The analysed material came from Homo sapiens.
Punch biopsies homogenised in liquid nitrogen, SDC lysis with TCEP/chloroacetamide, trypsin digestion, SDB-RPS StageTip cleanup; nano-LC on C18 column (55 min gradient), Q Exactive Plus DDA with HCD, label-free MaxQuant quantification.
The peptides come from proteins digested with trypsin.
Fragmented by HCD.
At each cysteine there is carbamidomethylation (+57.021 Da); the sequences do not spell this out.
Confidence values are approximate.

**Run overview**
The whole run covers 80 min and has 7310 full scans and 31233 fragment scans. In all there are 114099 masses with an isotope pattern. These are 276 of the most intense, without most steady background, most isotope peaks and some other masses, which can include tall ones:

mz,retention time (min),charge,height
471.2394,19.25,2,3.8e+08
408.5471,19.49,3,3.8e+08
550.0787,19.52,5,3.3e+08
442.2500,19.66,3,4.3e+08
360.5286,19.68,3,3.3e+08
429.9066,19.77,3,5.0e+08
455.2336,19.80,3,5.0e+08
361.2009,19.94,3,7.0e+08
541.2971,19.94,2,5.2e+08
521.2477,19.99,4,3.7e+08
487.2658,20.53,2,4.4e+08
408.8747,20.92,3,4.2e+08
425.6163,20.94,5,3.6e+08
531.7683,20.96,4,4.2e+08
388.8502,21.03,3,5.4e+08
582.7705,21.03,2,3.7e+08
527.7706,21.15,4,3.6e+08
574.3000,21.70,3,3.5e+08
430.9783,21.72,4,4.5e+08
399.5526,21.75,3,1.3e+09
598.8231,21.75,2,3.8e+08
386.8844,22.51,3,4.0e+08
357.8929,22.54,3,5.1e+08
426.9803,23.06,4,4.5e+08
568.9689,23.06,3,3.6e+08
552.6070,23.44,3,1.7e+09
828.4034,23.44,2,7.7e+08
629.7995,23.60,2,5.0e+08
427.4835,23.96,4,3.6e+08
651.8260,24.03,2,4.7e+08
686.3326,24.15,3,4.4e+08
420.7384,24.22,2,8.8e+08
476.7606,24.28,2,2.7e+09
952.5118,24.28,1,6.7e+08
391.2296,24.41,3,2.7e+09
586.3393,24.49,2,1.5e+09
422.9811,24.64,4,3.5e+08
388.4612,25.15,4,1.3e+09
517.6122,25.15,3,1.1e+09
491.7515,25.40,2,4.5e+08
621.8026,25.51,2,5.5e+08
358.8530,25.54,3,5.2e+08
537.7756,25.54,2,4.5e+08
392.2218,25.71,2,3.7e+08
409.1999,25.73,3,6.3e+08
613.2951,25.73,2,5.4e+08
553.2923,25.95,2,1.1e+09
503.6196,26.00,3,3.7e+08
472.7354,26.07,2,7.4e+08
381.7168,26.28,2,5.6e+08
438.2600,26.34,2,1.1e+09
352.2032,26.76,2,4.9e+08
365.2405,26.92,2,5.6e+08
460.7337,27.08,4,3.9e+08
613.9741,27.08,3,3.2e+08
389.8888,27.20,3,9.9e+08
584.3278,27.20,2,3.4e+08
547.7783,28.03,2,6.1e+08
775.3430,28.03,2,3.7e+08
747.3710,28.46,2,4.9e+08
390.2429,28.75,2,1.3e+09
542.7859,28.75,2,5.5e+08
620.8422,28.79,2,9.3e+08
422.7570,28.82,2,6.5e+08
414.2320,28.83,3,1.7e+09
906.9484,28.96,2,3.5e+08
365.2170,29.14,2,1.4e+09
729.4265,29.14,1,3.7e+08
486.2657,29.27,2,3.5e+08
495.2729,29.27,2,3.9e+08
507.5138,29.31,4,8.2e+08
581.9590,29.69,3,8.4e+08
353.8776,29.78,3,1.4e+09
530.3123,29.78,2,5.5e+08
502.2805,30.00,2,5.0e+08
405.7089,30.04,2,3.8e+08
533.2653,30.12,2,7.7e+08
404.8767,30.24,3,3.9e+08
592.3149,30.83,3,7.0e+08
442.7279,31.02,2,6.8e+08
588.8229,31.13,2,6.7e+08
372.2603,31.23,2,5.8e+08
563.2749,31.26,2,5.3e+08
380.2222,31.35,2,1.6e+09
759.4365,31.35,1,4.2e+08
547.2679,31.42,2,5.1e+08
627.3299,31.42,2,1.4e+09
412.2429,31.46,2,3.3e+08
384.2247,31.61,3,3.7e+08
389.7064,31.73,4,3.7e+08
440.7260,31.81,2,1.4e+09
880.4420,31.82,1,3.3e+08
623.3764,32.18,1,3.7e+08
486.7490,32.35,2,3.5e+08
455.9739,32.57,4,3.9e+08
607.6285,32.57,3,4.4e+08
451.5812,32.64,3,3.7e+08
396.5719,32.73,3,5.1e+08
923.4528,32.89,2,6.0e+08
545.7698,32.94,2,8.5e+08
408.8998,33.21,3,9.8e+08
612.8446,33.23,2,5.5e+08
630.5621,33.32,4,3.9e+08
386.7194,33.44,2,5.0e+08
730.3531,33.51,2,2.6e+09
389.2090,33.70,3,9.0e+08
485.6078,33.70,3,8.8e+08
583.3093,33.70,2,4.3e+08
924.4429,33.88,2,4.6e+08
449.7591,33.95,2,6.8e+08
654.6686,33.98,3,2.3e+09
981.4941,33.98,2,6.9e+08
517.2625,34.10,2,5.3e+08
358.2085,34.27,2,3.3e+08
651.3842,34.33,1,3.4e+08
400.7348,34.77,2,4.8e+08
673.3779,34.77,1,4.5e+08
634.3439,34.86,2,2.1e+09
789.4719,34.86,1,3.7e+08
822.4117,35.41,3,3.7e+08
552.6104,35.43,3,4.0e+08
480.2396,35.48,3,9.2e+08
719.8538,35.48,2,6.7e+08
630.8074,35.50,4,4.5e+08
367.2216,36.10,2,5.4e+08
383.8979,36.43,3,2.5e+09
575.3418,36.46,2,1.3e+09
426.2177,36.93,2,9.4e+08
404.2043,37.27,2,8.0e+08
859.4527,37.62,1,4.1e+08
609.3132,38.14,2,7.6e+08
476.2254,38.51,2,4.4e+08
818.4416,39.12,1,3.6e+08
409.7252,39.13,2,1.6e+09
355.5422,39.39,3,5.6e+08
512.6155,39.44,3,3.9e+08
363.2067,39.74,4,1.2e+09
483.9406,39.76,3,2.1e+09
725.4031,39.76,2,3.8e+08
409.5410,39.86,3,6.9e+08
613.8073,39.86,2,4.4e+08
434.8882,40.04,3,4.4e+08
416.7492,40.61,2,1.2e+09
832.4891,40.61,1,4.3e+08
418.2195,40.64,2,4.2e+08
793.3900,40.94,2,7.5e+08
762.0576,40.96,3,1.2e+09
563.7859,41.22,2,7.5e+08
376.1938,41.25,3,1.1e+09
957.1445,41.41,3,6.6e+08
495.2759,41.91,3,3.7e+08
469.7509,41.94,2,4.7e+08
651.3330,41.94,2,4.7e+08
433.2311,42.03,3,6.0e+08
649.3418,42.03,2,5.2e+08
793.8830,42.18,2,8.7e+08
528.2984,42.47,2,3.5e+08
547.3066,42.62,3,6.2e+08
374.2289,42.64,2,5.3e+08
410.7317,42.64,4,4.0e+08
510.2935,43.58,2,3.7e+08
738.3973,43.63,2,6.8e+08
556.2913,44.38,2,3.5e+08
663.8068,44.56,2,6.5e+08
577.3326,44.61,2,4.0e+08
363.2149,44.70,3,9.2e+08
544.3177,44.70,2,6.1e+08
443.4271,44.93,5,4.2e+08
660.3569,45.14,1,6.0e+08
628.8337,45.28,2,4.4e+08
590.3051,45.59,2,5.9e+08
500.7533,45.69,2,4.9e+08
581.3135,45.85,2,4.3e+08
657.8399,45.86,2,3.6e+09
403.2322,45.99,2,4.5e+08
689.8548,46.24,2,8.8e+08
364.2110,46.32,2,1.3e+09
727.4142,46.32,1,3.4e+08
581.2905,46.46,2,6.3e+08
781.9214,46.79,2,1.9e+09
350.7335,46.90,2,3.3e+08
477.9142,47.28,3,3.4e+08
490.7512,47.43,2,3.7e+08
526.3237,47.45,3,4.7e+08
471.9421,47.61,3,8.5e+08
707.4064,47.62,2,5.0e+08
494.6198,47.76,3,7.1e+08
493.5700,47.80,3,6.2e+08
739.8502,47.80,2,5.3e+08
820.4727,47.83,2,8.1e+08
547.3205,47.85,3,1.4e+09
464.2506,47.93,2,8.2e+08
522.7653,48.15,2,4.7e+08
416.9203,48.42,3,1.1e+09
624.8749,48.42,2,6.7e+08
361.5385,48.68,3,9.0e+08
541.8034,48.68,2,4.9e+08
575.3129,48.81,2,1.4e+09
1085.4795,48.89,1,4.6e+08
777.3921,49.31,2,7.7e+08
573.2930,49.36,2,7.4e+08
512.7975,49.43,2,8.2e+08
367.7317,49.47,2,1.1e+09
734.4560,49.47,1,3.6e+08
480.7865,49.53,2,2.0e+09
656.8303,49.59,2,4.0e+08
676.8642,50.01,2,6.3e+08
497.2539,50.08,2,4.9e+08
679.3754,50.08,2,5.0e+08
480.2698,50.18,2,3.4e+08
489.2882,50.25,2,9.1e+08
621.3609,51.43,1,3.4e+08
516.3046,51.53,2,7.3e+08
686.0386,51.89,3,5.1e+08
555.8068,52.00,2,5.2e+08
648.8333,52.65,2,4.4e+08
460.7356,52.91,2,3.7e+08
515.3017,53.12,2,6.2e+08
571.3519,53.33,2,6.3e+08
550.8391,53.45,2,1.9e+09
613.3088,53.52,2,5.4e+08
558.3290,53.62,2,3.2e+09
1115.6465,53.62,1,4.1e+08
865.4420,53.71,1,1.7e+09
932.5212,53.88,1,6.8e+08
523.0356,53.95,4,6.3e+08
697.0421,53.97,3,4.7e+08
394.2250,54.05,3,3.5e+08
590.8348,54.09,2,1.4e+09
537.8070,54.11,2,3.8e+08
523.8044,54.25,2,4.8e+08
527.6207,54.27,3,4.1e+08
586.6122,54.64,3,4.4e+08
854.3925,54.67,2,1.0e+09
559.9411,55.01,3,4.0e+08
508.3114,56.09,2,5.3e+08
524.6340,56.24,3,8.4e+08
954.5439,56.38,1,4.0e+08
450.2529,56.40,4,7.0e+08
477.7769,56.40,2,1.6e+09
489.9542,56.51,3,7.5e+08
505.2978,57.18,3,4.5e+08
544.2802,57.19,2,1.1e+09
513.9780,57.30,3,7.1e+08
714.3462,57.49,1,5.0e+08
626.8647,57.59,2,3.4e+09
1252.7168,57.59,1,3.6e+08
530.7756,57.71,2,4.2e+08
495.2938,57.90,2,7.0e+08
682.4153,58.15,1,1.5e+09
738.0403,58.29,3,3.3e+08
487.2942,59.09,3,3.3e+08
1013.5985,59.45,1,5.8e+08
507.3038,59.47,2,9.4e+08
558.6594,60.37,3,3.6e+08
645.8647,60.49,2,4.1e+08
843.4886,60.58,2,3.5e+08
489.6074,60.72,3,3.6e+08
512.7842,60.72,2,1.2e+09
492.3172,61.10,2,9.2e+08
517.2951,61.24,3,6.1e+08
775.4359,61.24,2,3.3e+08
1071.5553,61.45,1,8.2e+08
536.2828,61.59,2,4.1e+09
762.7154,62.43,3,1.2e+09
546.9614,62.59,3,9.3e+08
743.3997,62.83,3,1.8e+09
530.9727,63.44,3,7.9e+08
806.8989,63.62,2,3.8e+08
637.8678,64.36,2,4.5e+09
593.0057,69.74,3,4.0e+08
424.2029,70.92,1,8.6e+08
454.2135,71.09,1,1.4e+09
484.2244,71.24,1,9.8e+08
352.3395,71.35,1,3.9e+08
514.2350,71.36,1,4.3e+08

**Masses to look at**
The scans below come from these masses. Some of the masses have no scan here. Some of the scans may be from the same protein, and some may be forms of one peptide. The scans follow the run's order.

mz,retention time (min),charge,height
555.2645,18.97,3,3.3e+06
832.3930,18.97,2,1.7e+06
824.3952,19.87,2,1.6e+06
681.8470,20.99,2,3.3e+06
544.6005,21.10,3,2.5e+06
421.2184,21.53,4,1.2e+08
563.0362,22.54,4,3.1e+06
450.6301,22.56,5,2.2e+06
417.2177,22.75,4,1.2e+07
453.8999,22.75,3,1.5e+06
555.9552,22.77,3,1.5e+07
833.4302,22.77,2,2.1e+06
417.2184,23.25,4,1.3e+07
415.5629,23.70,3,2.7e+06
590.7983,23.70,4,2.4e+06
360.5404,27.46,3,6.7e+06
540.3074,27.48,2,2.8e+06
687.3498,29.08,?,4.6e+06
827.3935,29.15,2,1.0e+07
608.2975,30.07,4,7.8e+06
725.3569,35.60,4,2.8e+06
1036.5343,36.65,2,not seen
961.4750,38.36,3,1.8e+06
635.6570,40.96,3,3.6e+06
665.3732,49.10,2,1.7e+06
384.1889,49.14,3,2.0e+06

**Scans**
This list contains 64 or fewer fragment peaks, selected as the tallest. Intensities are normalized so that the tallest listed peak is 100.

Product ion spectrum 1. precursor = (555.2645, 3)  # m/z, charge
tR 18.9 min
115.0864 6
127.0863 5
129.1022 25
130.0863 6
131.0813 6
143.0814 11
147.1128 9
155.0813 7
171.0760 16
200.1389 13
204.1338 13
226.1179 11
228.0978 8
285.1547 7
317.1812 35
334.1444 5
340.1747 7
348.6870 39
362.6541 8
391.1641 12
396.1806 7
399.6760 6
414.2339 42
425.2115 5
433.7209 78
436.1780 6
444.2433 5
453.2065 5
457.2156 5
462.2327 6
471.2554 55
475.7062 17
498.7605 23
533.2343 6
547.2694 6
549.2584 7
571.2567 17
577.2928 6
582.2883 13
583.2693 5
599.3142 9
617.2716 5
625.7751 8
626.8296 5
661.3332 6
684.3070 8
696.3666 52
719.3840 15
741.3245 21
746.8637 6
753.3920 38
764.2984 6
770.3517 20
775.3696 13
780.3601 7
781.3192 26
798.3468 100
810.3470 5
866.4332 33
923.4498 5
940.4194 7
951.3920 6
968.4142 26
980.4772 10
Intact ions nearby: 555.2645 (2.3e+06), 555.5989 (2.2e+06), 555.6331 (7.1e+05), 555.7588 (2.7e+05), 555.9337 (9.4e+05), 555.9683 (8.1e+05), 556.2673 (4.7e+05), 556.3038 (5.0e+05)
Proposed sequence: NGERGGP(+15.99)GGP(+15.99)GPQGPP(+15.99)GK
Probability: 90%
Assigned peaks: internal GP-28 127.0863, y(1)-18 129.1022, y(1)-17 130.0863, internal GP(+15.99)-28 143.0814, y(1) 147.1128, internal GP 155.0813, internal GP(+15.99) 171.0760, y(2) 204.1338, internal PQ 226.1179, internal GGP(+15.99) 228.0978, y(3) 317.1812, b(7)-17^2+ 334.1444, y(7)-17^2+ 340.1747, y(7)^2+ 348.6870, b(8)-17^2+ 362.6541, b(9)-17^2+ 391.1641, b(9)^2+ 399.6760, y(4) 414.2339, y(9)-17^2+ 425.2115, y(9)^2+ 433.7209, internal P(+15.99)GPQG 453.2065, b(4) 457.2156, y(10)^2+ 462.2327, y(5) 471.2554, b(11)-18^2+ 475.7062, b(12)^2+ 533.2343, y(12)^2+ 547.2694, prec-18^3+ 549.2584, b(6) 571.2567, y(6)-17 582.2883, y(6) 599.3142, b(14)-17^2+ 617.2716, b(14)^2+ 625.7751, b(7) 684.3070, y(7) 696.3666, b(8) 741.3245, y(16)^2+ 746.8637, y(8) 753.3920, a(9) 770.3517, y(17)^2+ 775.3696, b(9)-17 781.3192, b(9) 798.3468, y(9) 866.4332, y(10) 923.4498, a(11) 940.4194, b(11)-17 951.3920, b(11) 968.4142, y(11) 980.4772

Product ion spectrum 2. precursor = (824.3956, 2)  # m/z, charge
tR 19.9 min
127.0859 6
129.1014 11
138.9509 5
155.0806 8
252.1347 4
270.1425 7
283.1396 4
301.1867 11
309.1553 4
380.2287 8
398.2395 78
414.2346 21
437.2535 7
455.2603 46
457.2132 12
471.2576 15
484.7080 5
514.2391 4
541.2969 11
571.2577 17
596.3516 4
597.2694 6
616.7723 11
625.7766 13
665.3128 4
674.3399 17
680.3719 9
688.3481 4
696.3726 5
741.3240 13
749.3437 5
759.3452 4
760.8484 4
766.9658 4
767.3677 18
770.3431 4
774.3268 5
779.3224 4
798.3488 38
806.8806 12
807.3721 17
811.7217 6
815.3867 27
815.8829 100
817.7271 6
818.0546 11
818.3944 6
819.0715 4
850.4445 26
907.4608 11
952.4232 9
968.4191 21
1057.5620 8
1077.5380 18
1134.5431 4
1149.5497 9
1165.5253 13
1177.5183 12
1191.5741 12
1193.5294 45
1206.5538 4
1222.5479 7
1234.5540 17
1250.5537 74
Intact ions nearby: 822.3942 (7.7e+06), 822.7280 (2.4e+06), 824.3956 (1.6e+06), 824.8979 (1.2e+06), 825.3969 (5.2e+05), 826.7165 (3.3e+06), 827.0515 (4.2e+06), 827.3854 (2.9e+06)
Against scan 1, this peptide measures about 16.00 Da lighter. The peaks in common include scan 1's b(4), b(6), b(8), b(9), b(11) and b(14)^2+. Shifted by that mass: scan 1's y(3) to 301.1867, y(4) to 398.2395, y(5) to 455.2603, y(7) to 680.3719, y(9) to 850.4445.
Proposed sequence: NGERGGP(+15.99)GGP(+15.99)GPQGPPGK
Probability: 75%
Close rivals: none of these, probability 25%
Assigned peaks: internal GP-28 127.0859, y(1)-18 129.1014, internal GP 155.0806, internal GPP 252.1347, internal GPQ 283.1396, y(3) 301.1867, internal GPPG 309.1553, y(4)-18 380.2287, y(4) 398.2395, y(5) 455.2603, b(4) 457.2132, b(11)^2+ 484.7080, b(5) 514.2391, b(6) 571.2577, b(13)^2+ 597.2694, b(14)-18^2+ 616.7723, b(14)^2+ 625.7766, y(15)^2+ 674.3399, y(7) 680.3719, b(8) 741.3240, y(17)^2+ 767.3677, b(9) 798.3488, prec-18^2+ 815.3867, prec-17^2+ 815.8829, y(9) 850.4445, y(10) 907.4608, b(11) 968.4191, y(12) 1077.5380, y(13) 1134.5431, a(13) 1165.5253, y(14) 1191.5741, b(13) 1193.5294, a(14) 1222.5479, b(14) 1250.5537

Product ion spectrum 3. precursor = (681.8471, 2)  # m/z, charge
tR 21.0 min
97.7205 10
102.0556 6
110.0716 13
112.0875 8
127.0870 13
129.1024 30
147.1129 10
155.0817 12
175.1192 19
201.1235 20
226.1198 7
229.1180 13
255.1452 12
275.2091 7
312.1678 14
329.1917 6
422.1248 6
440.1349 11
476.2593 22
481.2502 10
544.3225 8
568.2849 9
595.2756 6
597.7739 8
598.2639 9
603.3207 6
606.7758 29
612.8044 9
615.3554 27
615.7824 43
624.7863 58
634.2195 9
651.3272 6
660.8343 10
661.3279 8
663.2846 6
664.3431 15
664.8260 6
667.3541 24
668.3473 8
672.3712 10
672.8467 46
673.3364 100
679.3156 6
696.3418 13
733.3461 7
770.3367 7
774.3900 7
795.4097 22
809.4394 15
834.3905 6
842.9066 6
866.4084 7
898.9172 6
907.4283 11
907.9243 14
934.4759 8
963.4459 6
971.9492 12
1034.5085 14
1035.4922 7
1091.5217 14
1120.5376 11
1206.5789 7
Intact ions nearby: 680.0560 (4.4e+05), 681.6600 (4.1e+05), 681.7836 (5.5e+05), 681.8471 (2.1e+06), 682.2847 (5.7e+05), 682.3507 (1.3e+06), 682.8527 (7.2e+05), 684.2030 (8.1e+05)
Proposed sequence: GPAGERGAP(+15.99)GPAGPR
Probability: 70%
Close rivals: none of these, probability 30%
Assigned peaks: imm. E 102.0556, imm. R-17 112.0875, a(2) 127.0870, b(2) 155.0817, y(1) 175.1192, b(3) 226.1198, y(2)-17 255.1452, y(3)-17 312.1678, y(3) 329.1917, y(10)^2+ 476.2593, b(6) 568.2849, y(7) 667.3541, a(8) 668.3473, prec-18^2+ 672.8467, prec-17^2+ 673.3364, b(8)-17 679.3156, b(8) 696.3418, y(9) 795.4097, b(10) 866.4084, y(10)-17 934.4759, b(12) 1034.5085, b(13) 1091.5217, y(12)-17 1120.5376

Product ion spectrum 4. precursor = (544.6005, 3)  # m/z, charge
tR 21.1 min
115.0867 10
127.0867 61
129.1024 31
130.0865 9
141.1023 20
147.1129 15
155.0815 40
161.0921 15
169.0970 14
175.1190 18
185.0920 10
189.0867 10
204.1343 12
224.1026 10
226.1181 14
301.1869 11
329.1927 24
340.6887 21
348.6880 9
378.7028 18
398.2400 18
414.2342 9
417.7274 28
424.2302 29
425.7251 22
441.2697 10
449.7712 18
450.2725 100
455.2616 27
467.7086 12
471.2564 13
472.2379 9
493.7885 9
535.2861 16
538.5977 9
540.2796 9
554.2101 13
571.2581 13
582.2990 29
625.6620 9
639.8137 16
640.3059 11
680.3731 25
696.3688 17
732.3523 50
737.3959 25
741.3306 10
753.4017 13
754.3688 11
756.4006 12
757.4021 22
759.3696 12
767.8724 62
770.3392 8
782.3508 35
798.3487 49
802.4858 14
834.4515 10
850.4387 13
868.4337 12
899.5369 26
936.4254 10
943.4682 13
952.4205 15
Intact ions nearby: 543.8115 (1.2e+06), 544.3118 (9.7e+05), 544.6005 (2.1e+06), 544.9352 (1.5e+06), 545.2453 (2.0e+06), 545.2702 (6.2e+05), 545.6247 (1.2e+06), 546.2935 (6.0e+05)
Relative to scan 1, this peptide measures about 31.99 Da lighter. Recurring here: that scan's b(6), b(8), b(9), y(1) and y(2). Shifted by that mass, divided by the ion's charge: scan 1's y(9) to 834.4515, y(9)^2+ to 417.7274, y(17)^2+ to 759.3696.
Proposed sequence: NGERGGP(+15.99)GGPGPQGPPGK
Probability: 70%
Close rivals: none of these, probability 30%
Assigned peaks: y(1)-18 129.1024, y(1)-17 130.0865, y(1) 147.1129, y(2) 204.1343, y(3) 301.1869, y(7)^2+ 340.6887, y(4) 398.2400, y(9)^2+ 417.7274, y(5) 455.2616, b(11)-18^2+ 467.7086, prec-18^3+ 538.5977, b(6) 571.2581, y(7) 680.3731, y(8) 737.3959, b(8) 741.3306, y(17)^2+ 759.3696, b(9) 798.3487, y(9) 834.4515, b(11) 952.4205

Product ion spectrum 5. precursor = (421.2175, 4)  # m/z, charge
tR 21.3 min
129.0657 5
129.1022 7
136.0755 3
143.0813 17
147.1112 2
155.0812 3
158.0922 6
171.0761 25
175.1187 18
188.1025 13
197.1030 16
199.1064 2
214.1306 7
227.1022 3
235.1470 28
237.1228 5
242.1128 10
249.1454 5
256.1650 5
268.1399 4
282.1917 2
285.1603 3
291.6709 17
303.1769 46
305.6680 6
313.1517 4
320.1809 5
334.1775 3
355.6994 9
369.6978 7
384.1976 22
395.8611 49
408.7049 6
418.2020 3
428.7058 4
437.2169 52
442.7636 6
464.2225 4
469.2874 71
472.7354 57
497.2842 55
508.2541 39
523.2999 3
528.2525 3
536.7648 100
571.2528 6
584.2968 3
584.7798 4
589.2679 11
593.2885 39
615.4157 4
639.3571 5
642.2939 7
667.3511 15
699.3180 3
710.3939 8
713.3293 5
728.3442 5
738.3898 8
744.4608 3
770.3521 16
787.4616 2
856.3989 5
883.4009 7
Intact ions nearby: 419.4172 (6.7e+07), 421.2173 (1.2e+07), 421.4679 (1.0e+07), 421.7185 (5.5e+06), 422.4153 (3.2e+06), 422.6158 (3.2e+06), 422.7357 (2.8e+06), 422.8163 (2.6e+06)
Proposed sequence: GRP(+15.99)GLP(+15.99)GAAGARGNDGAR
Probability: 75%
Close rivals: none of these, probability 25%
Assigned peaks: internal GA 129.0657, internal AA 143.0813, y(1)-17 158.0922, internal P(+15.99)G 171.0761, y(1) 175.1187, b(2)-17 197.1030, b(2) 214.1306, internal P(+15.99)GA 242.1128, b(5)^2+ 249.1454, y(3) 303.1769, b(6)^2+ 305.6680, internal P(+15.99)GAA 313.1517, b(7)^2+ 334.1775, b(8)^2+ 369.6978, b(4) 384.1976, y(13)^3+ 395.8611, y(8)^2+ 408.7049, y(4) 418.2020, y(9)-17^2+ 428.7058, y(9)^2+ 437.2169, y(10)-17^2+ 464.2225, a(5) 469.2874, y(10)^2+ 472.7354, b(5) 497.2842, y(11)^2+ 508.2541, y(12)-17^2+ 528.2525, y(12)^2+ 536.7648, y(6)-18 571.2528, y(13)-17^2+ 584.7798, y(6) 589.2679, y(13)^2+ 593.2885, a(7) 639.3571, b(7) 667.3511, a(8) 710.3939, y(7)-17 728.3442, b(8) 738.3898, y(9)-17 856.3989

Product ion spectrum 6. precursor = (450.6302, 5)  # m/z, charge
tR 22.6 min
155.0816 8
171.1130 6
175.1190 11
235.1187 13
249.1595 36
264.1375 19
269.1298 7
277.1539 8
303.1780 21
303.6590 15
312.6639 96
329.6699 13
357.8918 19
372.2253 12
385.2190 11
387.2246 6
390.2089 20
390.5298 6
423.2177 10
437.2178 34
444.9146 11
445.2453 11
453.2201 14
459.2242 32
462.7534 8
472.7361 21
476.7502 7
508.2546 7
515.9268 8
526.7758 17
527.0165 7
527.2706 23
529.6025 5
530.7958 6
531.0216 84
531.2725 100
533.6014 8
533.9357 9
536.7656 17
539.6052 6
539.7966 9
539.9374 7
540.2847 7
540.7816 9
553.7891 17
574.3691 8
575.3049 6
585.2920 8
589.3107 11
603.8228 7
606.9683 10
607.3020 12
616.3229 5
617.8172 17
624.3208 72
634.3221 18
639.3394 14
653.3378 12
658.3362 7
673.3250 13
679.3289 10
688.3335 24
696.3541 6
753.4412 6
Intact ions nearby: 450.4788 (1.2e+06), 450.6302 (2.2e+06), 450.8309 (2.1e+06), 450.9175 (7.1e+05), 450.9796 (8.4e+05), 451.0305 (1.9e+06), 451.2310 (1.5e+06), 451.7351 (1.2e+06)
Proposed sequence: GAP(+15.99)GERGRP(+15.99)GLPGAAGARGNDGAR
Probability: 35%
Close rivals: none of these, probability 65%
Assigned peaks: y(1) 175.1190, y(3) 303.1780, y(13)^3+ 390.5298, y(9)^2+ 437.2178, y(10)^2+ 472.7361, y(11)^2+ 508.2546, y(12)^2+ 536.7656, b(11)^2+ 540.7816, y(13)^2+ 585.2920, b(12)^2+ 589.3107, b(13)^2+ 617.8172, b(14)^2+ 653.3378

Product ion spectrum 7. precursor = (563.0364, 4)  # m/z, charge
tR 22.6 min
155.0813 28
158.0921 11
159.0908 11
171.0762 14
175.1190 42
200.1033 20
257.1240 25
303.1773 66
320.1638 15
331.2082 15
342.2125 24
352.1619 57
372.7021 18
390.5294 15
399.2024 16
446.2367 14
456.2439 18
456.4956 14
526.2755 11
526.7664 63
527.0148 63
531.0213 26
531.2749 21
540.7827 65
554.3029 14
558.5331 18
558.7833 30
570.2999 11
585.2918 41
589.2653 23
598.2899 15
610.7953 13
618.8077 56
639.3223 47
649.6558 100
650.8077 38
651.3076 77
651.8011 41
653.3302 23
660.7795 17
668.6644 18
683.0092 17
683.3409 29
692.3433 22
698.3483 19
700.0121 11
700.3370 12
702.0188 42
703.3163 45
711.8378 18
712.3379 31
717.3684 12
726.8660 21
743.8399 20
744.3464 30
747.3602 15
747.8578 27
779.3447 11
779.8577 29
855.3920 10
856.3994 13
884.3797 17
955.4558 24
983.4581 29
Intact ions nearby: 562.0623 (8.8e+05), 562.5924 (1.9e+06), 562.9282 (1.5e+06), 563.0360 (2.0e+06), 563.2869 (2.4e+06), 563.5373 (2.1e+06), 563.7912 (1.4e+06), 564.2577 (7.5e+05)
Proposed sequence: GAP(+15.99)GERGRP(+15.99)GLPGAAGARGNDGAR
Probability: 35%
Close rivals: none of these, probability 65%
Assigned peaks: y(1)-17 158.0921, y(1) 175.1190, internal GAA 200.1033, internal GAAG 257.1240, y(3) 303.1773, y(13)^3+ 390.5294, b(8)^2+ 399.2024, y(22)^4+ 531.0213, y(22)^4+ isotope 531.2749, b(11)^2+ 540.7827, prec-18^4+ 558.5331, prec-17^4+ 558.7833, y(13)^2+ 585.2918, y(6) 589.2653, b(21)^3+ 649.6558, b(14)^2+ 653.3302, b(22)^3+ 668.6644, b(23)^3+ 692.3433, b(16)^2+ 717.3684, y(16)^2+ 726.8660, y(9)-17 856.3994

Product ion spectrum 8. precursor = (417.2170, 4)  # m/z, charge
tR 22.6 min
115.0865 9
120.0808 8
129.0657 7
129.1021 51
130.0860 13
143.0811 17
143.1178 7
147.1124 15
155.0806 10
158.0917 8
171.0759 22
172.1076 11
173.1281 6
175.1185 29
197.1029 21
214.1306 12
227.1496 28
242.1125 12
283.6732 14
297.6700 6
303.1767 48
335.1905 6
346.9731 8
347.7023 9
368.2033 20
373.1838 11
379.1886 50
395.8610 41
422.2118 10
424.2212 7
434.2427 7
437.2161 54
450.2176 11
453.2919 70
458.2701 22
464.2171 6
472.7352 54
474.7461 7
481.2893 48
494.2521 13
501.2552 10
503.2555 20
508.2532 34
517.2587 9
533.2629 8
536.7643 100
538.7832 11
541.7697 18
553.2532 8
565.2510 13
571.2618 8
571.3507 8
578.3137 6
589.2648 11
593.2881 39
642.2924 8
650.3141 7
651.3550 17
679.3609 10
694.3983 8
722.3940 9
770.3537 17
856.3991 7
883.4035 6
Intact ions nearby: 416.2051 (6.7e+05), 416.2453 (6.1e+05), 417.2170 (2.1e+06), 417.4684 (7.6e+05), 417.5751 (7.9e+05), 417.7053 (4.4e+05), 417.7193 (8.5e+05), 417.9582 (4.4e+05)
Proposed sequence: GRPGLP(+15.99)GAAGARGNDGAR
Probability: 90%
Assigned peaks: internal AA-28 115.0865, internal GA 129.0657, internal AA 143.0811, internal PG 155.0806, y(1)-17 158.0917, internal P(+15.99)G 171.0759, y(1) 175.1185, b(2)-17 197.1029, b(2) 214.1306, internal P(+15.99)GA 242.1125, b(6)^2+ 297.6700, y(3) 303.1767, b(4) 368.2033, y(7)^2+ 373.1838, y(13)^3+ 395.8610, y(9)^2+ 437.2161, a(5) 453.2919, y(10)-17^2+ 464.2171, y(10)^2+ 472.7352, b(5) 481.2893, y(11)^2+ 508.2532, y(12)^2+ 536.7643, y(6)-18 571.2618, y(6) 589.2648, y(13)^2+ 593.2881, b(7) 651.3550, a(8) 694.3983, b(8) 722.3940, y(9)-17 856.3991

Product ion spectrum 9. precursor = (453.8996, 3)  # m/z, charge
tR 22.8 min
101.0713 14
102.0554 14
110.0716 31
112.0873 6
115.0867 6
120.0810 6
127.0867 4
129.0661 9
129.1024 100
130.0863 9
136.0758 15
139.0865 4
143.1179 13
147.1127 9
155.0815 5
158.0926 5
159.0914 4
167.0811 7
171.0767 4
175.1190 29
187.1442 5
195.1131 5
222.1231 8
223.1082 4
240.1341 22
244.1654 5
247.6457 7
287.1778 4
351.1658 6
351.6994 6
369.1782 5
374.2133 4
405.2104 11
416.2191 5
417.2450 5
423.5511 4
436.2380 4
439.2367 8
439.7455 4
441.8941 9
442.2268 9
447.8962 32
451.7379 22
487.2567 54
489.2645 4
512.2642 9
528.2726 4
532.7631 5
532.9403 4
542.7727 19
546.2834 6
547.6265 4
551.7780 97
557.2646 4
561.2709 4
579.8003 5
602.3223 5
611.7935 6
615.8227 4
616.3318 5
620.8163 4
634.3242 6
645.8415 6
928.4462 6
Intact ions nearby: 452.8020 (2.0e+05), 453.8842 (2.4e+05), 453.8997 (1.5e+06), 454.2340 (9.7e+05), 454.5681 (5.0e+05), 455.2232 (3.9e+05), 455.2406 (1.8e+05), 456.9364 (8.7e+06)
Proposed sequence: EKEAAERELER
Probability: 99%
Assigned peaks: a(1) 102.0554, imm. R-17 112.0873, y(1)-17 158.0926, y(1) 175.1190, b(2)-18 240.1341, y(5)^2+ 351.6994, b(3)-18 369.1782, y(6)^2+ 416.2191, y(3) 417.2450, prec-18^3+ 447.8962, y(7)^2+ 451.7379, y(8)^2+ 487.2567, y(4)-18 528.2726, y(9)-18^2+ 542.7727, y(4) 546.2834, y(9)^2+ 551.7780, y(10)^2+ 615.8227

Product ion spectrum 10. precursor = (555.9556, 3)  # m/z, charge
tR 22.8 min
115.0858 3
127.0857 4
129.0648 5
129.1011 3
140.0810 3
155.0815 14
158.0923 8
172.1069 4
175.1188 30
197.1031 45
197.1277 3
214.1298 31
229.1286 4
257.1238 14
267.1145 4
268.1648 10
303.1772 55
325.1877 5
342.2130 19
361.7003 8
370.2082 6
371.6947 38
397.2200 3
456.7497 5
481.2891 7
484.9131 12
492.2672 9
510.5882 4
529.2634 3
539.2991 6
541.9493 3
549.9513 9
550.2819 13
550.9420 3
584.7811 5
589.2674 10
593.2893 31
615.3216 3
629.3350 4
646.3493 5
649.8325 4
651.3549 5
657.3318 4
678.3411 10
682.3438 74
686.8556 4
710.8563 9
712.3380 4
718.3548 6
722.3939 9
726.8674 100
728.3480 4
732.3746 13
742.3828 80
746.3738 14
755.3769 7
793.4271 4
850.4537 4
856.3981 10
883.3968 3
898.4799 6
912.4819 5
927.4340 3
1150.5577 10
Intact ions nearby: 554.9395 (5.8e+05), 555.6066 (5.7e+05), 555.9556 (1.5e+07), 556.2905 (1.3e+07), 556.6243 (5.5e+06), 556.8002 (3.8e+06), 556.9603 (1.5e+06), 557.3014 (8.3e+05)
Same neutral mass as scan 8, at another charge and at about the same time. The peaks in common include that scan's b(2), b(5), b(7), b(8), y(1), y(3), y(6) and y(13)^2+.
Proposed sequence: GRPGLP(+15.99)GAAGARGNDGAR
Probability: 75%
Close rivals: none of these, probability 25%
Assigned peaks: internal PG-28 127.0857, internal GA 129.0648, internal PG 155.0815, y(1)-17 158.0923, y(1) 175.1188, b(2)-17 197.1031, b(2) 214.1298, y(2)-17 229.1286, internal GAAG 257.1238, internal PGL 268.1648, y(3) 303.1772, b(8)^2+ 361.7003, b(9)^2+ 397.2200, b(5) 481.2891, y(16)^3+ 484.9131, b(12)^2+ 539.2991, prec-18^3+ 549.9513, prec-17^3+ 550.2819, y(13)-17^2+ 584.7811, y(6) 589.2674, y(13)^2+ 593.2893, y(14)^2+ 649.8325, b(7) 651.3549, y(15)^2+ 678.3411, b(15)^2+ 682.3438, b(16)^2+ 710.8563, y(16)-17^2+ 718.3548, b(8) 722.3939, y(16)^2+ 726.8674, y(7)-17 728.3480, b(17)^2+ 746.3738, b(9) 793.4271, b(10) 850.4537, y(9)-17 856.3981, y(10)-17 927.4340

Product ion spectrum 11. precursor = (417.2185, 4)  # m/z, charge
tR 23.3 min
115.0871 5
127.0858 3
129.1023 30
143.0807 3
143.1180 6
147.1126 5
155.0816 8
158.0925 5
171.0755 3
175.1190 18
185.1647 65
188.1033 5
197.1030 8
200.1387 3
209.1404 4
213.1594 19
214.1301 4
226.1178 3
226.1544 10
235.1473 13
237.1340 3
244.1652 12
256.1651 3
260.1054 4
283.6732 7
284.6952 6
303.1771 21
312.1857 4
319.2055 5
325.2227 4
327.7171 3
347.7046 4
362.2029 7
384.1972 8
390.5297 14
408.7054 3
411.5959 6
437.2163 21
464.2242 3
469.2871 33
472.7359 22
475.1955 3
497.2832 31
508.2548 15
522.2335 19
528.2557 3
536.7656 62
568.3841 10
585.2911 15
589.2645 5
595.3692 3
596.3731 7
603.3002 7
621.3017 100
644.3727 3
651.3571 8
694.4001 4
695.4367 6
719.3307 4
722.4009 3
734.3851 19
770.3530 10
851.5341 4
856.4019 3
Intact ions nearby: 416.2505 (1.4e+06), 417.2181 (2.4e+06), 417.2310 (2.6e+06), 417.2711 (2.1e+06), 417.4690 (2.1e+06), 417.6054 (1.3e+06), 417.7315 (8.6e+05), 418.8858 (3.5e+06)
The same precursor as scan 8. A modification may sit on another residue here, which would move the fragments between the two sites. Shared peaks include scan 8's b(8), y(1), y(3), y(6), y(9)^2+, y(10)^2+, y(11)^2+ and y(12)^2+.
Proposed sequence: GRP(+15.99)GLPGAAGARGNDGAR
Probability: 75%
Close rivals: none of these, probability 25%
Assigned peaks: y(1)-17 158.0925, y(1) 175.1190, b(2)-17 197.1030, b(2) 214.1301, internal PGA 226.1178, y(3) 303.1771, b(4) 384.1972, y(13)^3+ 390.5297, y(8)^2+ 408.7054, y(9)^2+ 437.2163, y(10)-17^2+ 464.2242, a(5) 469.2871, y(10)^2+ 472.7359, b(5) 497.2832, y(11)^2+ 508.2548, y(12)-17^2+ 528.2557, y(12)^2+ 536.7656, y(13)^2+ 585.2911, y(6) 589.2645, b(7) 651.3571, a(8) 694.4001, b(8) 722.4009, y(9)-17 856.4019

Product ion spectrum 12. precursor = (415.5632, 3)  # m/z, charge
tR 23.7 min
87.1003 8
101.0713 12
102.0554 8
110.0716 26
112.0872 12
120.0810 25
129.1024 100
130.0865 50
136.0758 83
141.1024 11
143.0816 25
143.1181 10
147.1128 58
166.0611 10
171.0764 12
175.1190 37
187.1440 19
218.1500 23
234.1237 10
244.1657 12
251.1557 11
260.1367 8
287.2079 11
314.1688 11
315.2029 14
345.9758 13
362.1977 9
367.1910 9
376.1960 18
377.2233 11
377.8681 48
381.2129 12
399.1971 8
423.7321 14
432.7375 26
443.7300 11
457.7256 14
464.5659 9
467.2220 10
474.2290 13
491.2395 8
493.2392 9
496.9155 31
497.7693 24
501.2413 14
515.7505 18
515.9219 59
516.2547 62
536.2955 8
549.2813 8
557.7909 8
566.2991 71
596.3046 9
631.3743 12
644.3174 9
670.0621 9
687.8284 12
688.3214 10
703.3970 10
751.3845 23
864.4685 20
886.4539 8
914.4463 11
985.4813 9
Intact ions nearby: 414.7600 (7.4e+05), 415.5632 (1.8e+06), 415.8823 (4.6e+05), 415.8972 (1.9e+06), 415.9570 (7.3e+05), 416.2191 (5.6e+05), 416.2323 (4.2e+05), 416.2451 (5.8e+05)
Proposed sequence: LHRLESQYAK
Probability: 99%
Assigned peaks: imm. Q 101.0713, imm. E 102.0554, imm. H 110.0716, imm. R-17 112.0872, y(1)-18 129.1024, y(1)-17 130.0865, imm. Y 136.0758, y(1) 147.1128, y(2) 218.1500, y(9)^3+ 377.8681, y(3) 381.2129, b(7)-18^2+ 423.7321, b(7)^2+ 432.7375, y(8)^2+ 497.7693, internal HRLE 536.2955, y(9)-17^2+ 557.7909, y(9)^2+ 566.2991, y(5) 596.3046, b(7) 864.4685

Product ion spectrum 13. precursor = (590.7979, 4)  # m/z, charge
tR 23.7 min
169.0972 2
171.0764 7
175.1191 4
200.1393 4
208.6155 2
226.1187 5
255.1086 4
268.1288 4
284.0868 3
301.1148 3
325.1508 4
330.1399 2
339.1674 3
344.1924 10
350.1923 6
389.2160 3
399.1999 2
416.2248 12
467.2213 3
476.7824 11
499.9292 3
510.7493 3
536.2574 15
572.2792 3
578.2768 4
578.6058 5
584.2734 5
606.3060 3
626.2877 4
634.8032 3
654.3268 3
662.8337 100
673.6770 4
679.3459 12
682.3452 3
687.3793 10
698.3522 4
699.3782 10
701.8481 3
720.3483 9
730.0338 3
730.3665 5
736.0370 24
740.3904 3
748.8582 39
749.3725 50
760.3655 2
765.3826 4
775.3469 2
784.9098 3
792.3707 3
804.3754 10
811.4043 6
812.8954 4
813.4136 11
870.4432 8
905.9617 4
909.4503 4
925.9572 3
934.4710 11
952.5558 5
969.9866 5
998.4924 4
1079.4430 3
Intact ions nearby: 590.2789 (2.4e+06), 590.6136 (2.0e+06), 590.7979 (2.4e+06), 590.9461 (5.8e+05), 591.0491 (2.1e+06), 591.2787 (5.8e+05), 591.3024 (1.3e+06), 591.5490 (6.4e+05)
Proposed sequence: GPP(+15.99)GPAGANGAP(+15.99)GLRGGAGEP(+15.99)GKNGAK
Probability: 25%
Close rivals: GP(+15.99)PGPAGANGAP(+15.99)GLRGGAGEP(+15.99)GKNGAK, probability 15%; none of these, probability 60%
Assigned peaks (first sequence): y(2)-18 200.1393, internal GPA 226.1187, b(3) 268.1288, b(4) 325.1508, internal P(+15.99)GPA 339.1674, y(7)^2+ 344.1924, y(4) 389.2160, internal P(+15.99)GPAGA 467.2213, y(16)^3+ 499.9292, y(23)^3+ 679.3459, y(7) 687.3793, y(24)^3+ 698.3522, y(25)^3+ 736.0370, y(16)-18^2+ 740.3904, y(17)^2+ 784.9098, b(10) 792.3707, y(18)^2+ 813.4136, y(19)^2+ 870.4432, y(20)^2+ 905.9617, y(21)-17^2+ 925.9572, y(21)^2+ 934.4710, y(22)^2+ 969.9866

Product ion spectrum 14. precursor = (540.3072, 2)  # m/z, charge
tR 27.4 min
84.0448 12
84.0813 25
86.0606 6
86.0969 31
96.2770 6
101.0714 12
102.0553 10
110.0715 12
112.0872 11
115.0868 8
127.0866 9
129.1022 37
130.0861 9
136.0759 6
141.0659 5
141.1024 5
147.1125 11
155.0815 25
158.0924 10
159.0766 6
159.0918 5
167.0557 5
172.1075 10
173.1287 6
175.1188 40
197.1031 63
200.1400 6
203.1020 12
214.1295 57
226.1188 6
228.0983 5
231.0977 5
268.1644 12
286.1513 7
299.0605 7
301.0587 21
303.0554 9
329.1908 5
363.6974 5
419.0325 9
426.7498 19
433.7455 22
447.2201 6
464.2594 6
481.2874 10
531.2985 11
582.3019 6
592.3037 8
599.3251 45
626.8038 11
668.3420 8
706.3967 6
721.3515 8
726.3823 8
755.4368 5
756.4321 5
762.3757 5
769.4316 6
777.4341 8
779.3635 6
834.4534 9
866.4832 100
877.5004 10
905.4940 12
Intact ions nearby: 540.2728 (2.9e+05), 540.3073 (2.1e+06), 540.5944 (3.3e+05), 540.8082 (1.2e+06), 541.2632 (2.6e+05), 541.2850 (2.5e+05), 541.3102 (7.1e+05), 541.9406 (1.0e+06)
Compared with scan 8, this peptide measures about 586.24 Da lighter. Shared peaks include scan 8's b(2), b(5) and y(1).
Proposed sequence: GRPGLPGAAGAR
Probability: 99%
Assigned peaks: imm. L/I 86.0969, imm. R-17 112.0872, internal PG-28 127.0866, internal PG 155.0815, y(1)-17 158.0924, y(1) 175.1188, b(2)-17 197.1031, b(2) 214.1295, internal PGA 226.1188, internal PGL 268.1644, y(3)-17 286.1513, y(10)^2+ 433.7455, b(5)-17 464.2594, b(5) 481.2874, prec-18^2+ 531.2985, y(7)-17 582.3019, y(7) 599.3251, b(8) 706.3967, y(9) 769.4316, b(9) 777.4341, b(10) 834.4534, y(10) 866.4832, a(11) 877.5004, b(11) 905.4940

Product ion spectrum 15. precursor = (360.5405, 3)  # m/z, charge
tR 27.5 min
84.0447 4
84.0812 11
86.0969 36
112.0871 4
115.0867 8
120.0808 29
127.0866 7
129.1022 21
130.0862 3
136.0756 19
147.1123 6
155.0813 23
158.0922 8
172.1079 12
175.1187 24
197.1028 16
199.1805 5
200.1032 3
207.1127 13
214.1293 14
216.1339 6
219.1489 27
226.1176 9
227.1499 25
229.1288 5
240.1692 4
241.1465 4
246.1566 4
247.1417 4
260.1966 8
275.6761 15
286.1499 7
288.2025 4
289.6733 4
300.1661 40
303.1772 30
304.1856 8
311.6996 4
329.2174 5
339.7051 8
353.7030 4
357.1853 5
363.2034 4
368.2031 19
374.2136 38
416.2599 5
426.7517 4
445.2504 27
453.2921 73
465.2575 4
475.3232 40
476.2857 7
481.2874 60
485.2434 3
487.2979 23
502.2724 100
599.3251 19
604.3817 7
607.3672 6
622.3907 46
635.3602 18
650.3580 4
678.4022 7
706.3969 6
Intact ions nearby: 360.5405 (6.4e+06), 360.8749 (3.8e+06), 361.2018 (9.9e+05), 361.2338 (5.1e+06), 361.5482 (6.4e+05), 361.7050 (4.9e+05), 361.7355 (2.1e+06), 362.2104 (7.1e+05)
The same neutral mass as scan 14, in a different charge state and at about the same time. Recurring here: that scan's b(2), b(5), b(8), y(1) and y(7).
Proposed sequence: GRPGLPGAAGAR
Probability: 99%
Assigned peaks: imm. L/I 86.0969, imm. R-17 112.0871, internal PG-28 127.0866, internal PG 155.0813, y(1)-17 158.0922, y(1) 175.1187, b(2)-17 197.1028, internal GAA 200.1032, b(2) 214.1293, internal PGA 226.1176, y(2)-17 229.1288, b(5)^2+ 241.1465, y(2) 246.1566, y(3)-17 286.1499, b(6)^2+ 289.6733, y(7)^2+ 300.1661, y(3) 303.1772, b(8)^2+ 353.7030, y(4)-17 357.1853, b(4) 368.2031, y(4) 374.2136, y(5) 445.2504, a(5) 453.2921, b(5) 481.2874, y(6)-17 485.2434, y(6) 502.2724, y(7) 599.3251, a(7) 607.3672, b(7) 635.3602, a(8) 678.4022, b(8) 706.3969

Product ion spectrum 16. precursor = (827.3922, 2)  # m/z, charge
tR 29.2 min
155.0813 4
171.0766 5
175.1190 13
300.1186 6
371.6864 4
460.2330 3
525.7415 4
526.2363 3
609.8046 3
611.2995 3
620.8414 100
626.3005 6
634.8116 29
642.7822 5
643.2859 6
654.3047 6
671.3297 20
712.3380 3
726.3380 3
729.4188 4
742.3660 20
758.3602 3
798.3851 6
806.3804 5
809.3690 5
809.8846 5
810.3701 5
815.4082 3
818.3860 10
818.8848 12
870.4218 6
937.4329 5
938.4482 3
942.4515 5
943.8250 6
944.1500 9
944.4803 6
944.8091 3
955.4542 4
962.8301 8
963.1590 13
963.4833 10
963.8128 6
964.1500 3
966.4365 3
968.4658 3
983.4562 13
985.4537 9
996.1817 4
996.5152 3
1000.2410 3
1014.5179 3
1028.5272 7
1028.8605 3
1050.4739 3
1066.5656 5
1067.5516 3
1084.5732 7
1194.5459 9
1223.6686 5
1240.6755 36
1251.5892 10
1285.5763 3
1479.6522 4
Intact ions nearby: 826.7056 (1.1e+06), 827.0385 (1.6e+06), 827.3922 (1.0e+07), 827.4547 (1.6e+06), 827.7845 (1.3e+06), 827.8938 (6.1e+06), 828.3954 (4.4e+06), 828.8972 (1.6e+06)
Proposed sequence: GAAGEP(+15.99)GRDGVPGGPGMR
Probability: 40%
Close rivals: none of these, probability 60%
Assigned peaks: y(1) 175.1190, internal GEP(+15.99) 300.1186, y(4) 460.2330, y(13)-17^2+ 626.3005, y(13)^2+ 634.8116, y(7)-17 654.3047, y(7) 671.3297, b(8) 712.3380, prec-18^2+ 818.3860, prec-17^2+ 818.8848, y(10) 942.4515, a(11) 955.4542, b(11)-17 966.4365, b(11) 983.4562, b(14) 1194.5459, y(13)-17 1251.5892, b(17) 1479.6522

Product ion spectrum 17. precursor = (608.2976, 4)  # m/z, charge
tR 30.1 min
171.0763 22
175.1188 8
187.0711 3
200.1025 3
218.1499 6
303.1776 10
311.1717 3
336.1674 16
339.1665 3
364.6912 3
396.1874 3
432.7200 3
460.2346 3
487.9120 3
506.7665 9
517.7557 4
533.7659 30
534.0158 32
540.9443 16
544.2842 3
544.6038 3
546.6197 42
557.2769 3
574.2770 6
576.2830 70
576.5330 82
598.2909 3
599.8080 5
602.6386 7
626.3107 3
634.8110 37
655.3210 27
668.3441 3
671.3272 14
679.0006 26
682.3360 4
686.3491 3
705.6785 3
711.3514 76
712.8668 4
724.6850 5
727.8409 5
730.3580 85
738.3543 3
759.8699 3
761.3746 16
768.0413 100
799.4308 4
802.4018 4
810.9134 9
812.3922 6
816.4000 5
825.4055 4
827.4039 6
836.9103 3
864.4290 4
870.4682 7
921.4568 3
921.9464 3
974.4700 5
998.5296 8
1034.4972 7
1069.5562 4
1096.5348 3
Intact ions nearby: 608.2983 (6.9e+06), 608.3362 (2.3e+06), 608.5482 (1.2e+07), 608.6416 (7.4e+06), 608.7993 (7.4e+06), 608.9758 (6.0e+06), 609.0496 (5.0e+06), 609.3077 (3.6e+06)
Proposed sequence: GAP(+15.99)GPAGPRGAAGEP(+15.99)GRDGVPGGPGMR
Probability: 65%
Close rivals: none of these, probability 35%
Assigned peaks: internal P(+15.99)G 171.0763, y(1) 175.1188, internal GE 187.0711, internal GAA 200.1025, internal GVPG 311.1717, y(7)^2+ 336.1674, internal AP(+15.99)GP 339.1665, b(5) 396.1874, y(4) 460.2346, y(6) 574.2770, y(25)^4+ 576.2830, y(25)^4+ isotope 576.5330, internal P(+15.99)GRDGV 598.2909, y(13)^2+ 634.8110, y(21)^3+ 655.3210, y(7) 671.3272, y(22)^3+ 679.0006, y(23)^3+ 711.3514, y(15)^2+ 727.8409, y(24)^3+ 730.3580, y(25)^3+ 768.0413, b(24)^2+ 1034.4972

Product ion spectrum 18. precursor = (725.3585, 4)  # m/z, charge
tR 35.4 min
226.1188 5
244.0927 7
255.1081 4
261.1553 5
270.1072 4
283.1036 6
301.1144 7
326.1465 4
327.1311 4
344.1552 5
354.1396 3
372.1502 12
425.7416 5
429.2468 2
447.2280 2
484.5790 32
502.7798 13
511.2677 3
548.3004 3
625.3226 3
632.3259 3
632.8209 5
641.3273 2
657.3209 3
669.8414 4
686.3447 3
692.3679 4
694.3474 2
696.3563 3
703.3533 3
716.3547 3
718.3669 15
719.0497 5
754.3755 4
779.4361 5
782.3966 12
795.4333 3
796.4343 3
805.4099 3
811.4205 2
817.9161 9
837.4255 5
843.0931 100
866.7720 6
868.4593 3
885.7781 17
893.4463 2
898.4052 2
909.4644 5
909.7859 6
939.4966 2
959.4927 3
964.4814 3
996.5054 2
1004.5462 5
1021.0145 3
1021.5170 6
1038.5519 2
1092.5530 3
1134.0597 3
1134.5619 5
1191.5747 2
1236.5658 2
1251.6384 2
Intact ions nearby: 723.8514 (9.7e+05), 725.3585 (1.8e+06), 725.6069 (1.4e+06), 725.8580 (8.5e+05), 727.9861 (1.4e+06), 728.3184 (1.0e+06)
Proposed sequence: GDAGAP(+15.99)GERGPP(+15.99)GLAGAP(+15.99)GLRGGAGPP(+15.99)GPEGGK
Probability: 30%
Close rivals: none of these, probability 70%
Assigned peaks: internal AGP 226.1188, b(3) 244.0927, y(3) 261.1553, b(4)-18 283.1036, b(4) 301.1144, a(5) 344.1552, b(5)-18 354.1396, b(5) 372.1502, y(7) 657.3209, y(16)^2+ 718.3669, y(8) 754.3755, y(18)^2+ 782.3966, y(27)^3+ 805.4099, y(19)^2+ 817.9161, y(28)^3+ 843.0931, y(29)^3+ 866.7720, y(30)^3+ 885.7781, y(31)^3+ 909.4644, y(22)^2+ 959.4927, y(13)-18 1134.5619

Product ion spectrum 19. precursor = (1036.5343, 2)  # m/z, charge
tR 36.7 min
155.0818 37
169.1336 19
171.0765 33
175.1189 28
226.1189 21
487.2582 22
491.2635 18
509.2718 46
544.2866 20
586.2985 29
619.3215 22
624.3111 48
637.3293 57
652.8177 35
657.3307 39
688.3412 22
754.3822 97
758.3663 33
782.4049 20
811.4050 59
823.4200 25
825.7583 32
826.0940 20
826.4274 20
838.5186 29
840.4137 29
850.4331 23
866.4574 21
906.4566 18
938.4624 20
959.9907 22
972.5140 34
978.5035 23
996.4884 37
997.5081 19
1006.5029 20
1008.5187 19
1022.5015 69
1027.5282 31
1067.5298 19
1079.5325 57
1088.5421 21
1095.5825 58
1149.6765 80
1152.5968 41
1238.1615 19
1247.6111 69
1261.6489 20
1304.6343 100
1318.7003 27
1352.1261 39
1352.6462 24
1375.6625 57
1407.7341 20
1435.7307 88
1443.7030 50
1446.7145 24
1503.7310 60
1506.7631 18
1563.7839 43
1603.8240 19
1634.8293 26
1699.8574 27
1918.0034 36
Proposed sequence: GPP(+15.99)GLAGAP(+15.99)GLRGGAGPP(+15.99)GPEGGK
Probability: 70%
Close rivals: none of these, probability 30%
Assigned peaks: b(2) 155.0818, internal AGP 226.1189, y(5) 487.2582, b(6)-18 491.2635, b(6) 509.2718, y(6) 544.2866, b(8)-18 619.3215, b(8) 637.3293, y(7) 657.3307, y(8) 754.3822, y(18)^2+ 782.4049, y(9) 811.4050, b(21)^2+ 906.4566, y(12) 996.4884, prec-18^2+ 1027.5282, y(13) 1152.5968, b(15) 1261.6489, b(16) 1318.7003, y(16) 1435.7307, y(17) 1506.7631, y(18) 1563.7839, y(19) 1634.8293, y(22) 1918.0034

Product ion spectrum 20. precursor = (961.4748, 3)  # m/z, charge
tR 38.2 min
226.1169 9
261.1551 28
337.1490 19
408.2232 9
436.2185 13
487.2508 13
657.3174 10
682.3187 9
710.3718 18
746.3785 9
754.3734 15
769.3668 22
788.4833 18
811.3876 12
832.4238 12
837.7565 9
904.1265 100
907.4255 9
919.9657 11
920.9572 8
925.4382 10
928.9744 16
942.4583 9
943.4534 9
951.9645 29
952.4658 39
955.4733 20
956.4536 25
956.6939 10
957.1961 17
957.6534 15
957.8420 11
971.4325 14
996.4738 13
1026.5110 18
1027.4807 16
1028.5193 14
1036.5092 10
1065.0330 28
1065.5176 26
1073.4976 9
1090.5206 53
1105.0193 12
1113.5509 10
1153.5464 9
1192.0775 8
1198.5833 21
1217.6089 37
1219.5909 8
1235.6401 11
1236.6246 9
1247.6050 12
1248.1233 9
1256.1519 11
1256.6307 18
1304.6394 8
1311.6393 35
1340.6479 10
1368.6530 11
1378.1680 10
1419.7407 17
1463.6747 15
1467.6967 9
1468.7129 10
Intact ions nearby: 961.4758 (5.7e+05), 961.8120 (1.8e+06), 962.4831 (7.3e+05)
Proposed sequence: GDAGAP(+15.99)GERGPP(+15.99)GLAGAPGLRGGAGPP(+15.99)GPEGGK
Probability: 35%
Close rivals: none of these, probability 65%
Assigned peaks: internal GAP 226.1169, y(3) 261.1551, y(5) 487.2508, y(7) 657.3174, y(16)^2+ 710.3718, y(8) 754.3734, y(9) 811.3876, y(31)^3+ 904.1265, prec-18^3+ 955.4733, y(12) 996.4738, y(24)^2+ 1028.5193, b(24)^2+ 1036.5092, b(25)^2+ 1065.0330, b(26)-17^2+ 1105.0193, b(26)^2+ 1113.5509, b(28)^2+ 1198.5833, y(28)-17^2+ 1247.6050, y(28)^2+ 1256.1519, b(30)^2+ 1311.6393, b(32)^2+ 1368.6530, y(16) 1419.7407, b(17) 1463.6747

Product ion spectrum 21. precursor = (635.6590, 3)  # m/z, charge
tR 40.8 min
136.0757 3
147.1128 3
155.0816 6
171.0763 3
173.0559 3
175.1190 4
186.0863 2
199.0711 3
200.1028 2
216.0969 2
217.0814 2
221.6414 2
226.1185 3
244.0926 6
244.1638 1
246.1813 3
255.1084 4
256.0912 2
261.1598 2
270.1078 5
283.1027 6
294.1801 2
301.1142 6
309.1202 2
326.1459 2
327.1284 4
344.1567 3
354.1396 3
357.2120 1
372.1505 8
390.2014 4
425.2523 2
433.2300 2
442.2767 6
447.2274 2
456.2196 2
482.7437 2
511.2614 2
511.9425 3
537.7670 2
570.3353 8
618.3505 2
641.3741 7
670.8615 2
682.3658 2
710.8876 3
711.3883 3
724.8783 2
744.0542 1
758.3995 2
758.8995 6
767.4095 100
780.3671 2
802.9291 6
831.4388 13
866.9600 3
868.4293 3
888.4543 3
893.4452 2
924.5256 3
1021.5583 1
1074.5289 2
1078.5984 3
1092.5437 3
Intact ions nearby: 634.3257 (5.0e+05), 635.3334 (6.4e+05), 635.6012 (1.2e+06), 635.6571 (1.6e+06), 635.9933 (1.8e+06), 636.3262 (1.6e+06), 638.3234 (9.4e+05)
Proposed sequence: GDAGAP(+15.99)GERGPP(+15.99)GLAGAPGLR
Probability: 75%
Close rivals: none of these, probability 25%
Assigned peaks: internal GP 155.0816, internal P(+15.99)G 171.0763, b(2) 173.0559, y(1) 175.1190, internal AGA 200.1028, a(3) 216.0969, y(4)^2+ 221.6414, internal GAP 226.1185, b(3) 244.0926, b(4)-18 283.1027, b(4) 301.1142, a(5) 344.1567, b(5)-18 354.1396, b(5) 372.1505, y(4)-17 425.2523, y(4) 442.2767, internal P(+15.99)GER 456.2196, y(6) 570.3353, y(7) 641.3741, y(15)^2+ 710.8876, y(15)^2+ isotope 711.3883, y(16)-18^2+ 758.3995, y(16)-17^2+ 758.8995, y(16)^2+ 767.4095, y(17)^2+ 802.9291, y(18)^2+ 831.4388, y(19)^2+ 866.9600, y(10) 924.5256, y(12) 1078.5984

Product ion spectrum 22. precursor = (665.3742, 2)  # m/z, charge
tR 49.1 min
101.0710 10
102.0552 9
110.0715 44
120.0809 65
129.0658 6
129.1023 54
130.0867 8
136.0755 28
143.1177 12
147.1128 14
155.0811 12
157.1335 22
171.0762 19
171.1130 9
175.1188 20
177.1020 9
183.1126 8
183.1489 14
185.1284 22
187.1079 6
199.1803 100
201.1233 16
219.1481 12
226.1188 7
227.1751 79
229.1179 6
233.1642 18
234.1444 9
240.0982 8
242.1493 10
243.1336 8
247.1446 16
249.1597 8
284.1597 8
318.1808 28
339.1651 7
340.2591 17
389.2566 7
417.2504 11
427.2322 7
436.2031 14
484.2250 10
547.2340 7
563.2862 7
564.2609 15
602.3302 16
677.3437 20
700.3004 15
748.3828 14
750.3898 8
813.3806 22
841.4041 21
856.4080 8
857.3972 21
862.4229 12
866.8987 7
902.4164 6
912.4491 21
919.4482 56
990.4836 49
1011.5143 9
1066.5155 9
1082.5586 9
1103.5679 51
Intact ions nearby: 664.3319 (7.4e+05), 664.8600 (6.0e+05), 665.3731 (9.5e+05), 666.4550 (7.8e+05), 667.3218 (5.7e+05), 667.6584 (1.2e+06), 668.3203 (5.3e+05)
Proposed sequence: LILAGNALQSDSK
Probability: 99%
Assigned peaks: imm. Q 101.0710, y(1)-18 129.1023, y(1)-17 130.0867, y(1) 147.1128, a(2) 199.1803, b(2) 227.1751, y(2) 234.1444, internal LAG 242.1493, b(3) 340.2591, internal NALQ 427.2322, y(4) 436.2031, y(5)-17 547.2340, y(5) 564.2609, y(6) 677.3437, y(7) 748.3828, y(8) 862.4229, y(9)-17 902.4164, y(9) 919.4482, y(10) 990.4836, y(11) 1103.5679

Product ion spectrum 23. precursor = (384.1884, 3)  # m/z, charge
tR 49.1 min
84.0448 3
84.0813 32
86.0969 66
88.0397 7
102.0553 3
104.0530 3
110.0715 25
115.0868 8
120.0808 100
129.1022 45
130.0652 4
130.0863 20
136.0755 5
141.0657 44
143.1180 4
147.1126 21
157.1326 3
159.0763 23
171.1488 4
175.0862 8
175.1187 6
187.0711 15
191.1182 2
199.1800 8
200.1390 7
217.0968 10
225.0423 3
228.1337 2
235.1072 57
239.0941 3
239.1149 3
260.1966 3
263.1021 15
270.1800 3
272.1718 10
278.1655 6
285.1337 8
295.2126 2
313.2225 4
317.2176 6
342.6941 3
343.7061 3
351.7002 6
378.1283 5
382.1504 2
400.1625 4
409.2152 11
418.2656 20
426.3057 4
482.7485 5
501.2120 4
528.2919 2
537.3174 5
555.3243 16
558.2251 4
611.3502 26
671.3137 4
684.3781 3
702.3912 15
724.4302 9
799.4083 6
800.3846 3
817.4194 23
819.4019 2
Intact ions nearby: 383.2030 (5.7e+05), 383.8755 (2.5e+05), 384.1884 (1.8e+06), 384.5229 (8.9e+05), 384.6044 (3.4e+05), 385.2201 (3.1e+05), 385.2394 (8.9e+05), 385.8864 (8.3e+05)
Proposed sequence: ADFDFHTGLK
Probability: 99%
Assigned peaks: imm. K-17 84.0813, imm. L/I 86.0969, imm. D 88.0397, imm. H 110.0715, imm. F 120.0808, y(1)-18 129.1022, y(1)-17 130.0863, y(1) 147.1126, a(2) 159.0763, b(2) 187.0711, internal DF-28 235.1072, internal HT 239.1149, y(2) 260.1966, internal DF 263.1021, y(5)^2+ 278.1655, internal FH 285.1337, y(3) 317.2176, y(6)-18^2+ 342.6941, y(6)^2+ 351.7002, internal DFD 378.1283, internal DFH 400.1625, y(7)^2+ 409.2152, y(4) 418.2656, y(8)^2+ 482.7485, internal DFHT 501.2120, y(5)-18 537.3174, y(5) 555.3243, y(6)-18 684.3781, y(6) 702.3912, y(7)-18 799.4083, y(7) 817.4194

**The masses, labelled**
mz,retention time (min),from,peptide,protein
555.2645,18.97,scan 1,NGERGGP(+15.99)GGP(+15.99)GPQGPP(+15.99)GK,COL3A1
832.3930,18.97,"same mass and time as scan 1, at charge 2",NGERGGP(+15.99)GGP(+15.99)GPQGPP(+15.99)GK,COL3A1
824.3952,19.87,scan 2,NGERGGP(+15.99)GGP(+15.99)GPQGPPGK (uncertain),"COL3A1, if the peptide is right"
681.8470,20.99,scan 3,GPAGERGAP(+15.99)GPAGPR (uncertain),"COL3A1, if the peptide is right"
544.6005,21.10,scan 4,NGERGGP(+15.99)GGPGPQGPPGK (uncertain),"COL3A1, if the peptide is right"
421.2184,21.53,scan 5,GRP(+15.99)GLP(+15.99)GAAGARGNDGAR (uncertain),"COL3A1, if the peptide is right"
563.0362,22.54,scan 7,GAP(+15.99)GERGRP(+15.99)GLPGAAGARGNDGAR (only a guess),"COL3A1, if the peptide is right"
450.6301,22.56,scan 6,GAP(+15.99)GERGRP(+15.99)GLPGAAGARGNDGAR (only a guess),"COL3A1, if the peptide is right"
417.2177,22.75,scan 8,GRPGLP(+15.99)GAAGARGNDGAR,COL3A1
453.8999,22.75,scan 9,EKEAAERELER,DST
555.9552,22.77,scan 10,GRPGLP(+15.99)GAAGARGNDGAR (uncertain),"COL3A1, if the peptide is right"
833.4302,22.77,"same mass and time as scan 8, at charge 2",GRPGLP(+15.99)GAAGARGNDGAR,COL3A1
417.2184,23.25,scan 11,GRP(+15.99)GLPGAAGARGNDGAR (uncertain),"COL3A1, if the peptide is right"
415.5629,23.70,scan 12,LHRLESQYAK,DST (or a close relative)
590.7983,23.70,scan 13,GPP(+15.99)GPAGANGAP(+15.99)GLRGGAGEP(+15.99)GKNGAK (only a guess),"COL3A1, if the peptide is right"
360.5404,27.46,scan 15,GRPGLPGAAGAR,COL3A1
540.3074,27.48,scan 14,GRPGLPGAAGAR,COL3A1
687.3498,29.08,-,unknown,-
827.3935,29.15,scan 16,GAAGEP(+15.99)GRDGVPGGPGMR (only a guess),"COL3A1, if the peptide is right"
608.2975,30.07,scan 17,GAP(+15.99)GPAGPRGAAGEP(+15.99)GRDGVPGGPGMR (uncertain),"COL3A1, if the peptide is right"
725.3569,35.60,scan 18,GDAGAP(+15.99)GERGPP(+15.99)GLAGAP(+15.99)GLRGGAGPP(+15.99)GPEGGK (only a guess),"COL3A1, if the peptide is right"
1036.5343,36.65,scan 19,GPP(+15.99)GLAGAP(+15.99)GLRGGAGPP(+15.99)GPEGGK (uncertain),"COL3A1, if the peptide is right"
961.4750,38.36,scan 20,GDAGAP(+15.99)GERGPP(+15.99)GLAGAPGLRGGAGPP(+15.99)GPEGGK (only a guess),"COL3A1, if the peptide is right"
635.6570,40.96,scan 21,GDAGAP(+15.99)GERGPP(+15.99)GLAGAPGLR (uncertain),"COL3A1, if the peptide is right"
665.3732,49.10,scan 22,LILAGNALQSDSK,DST (or a close relative)
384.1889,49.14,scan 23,ADFDFHTGLK,DST

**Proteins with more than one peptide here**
- Scans 1, 8, 14 and 15: 3 peptides of Collagen alpha-1(III) chain (COL3A1, P02461). These scans cover residues 309-326 and 593-610 of its 1466 residues. Scans 2, 3, 4, 5, 6, 7, 10, 11, 13, 16, 17, 18, 19, 20 and 21 may belong here too.
- Scans 9, 12, 22 and 23: 4 peptides of Isoform 3 of Dystonin (DST, Q03001-3). These scans cover residues 78-90, 351-360, 1206-1216 and 2621-2630 of its 2649 residues. 2 of the peptides could also come from a close relative.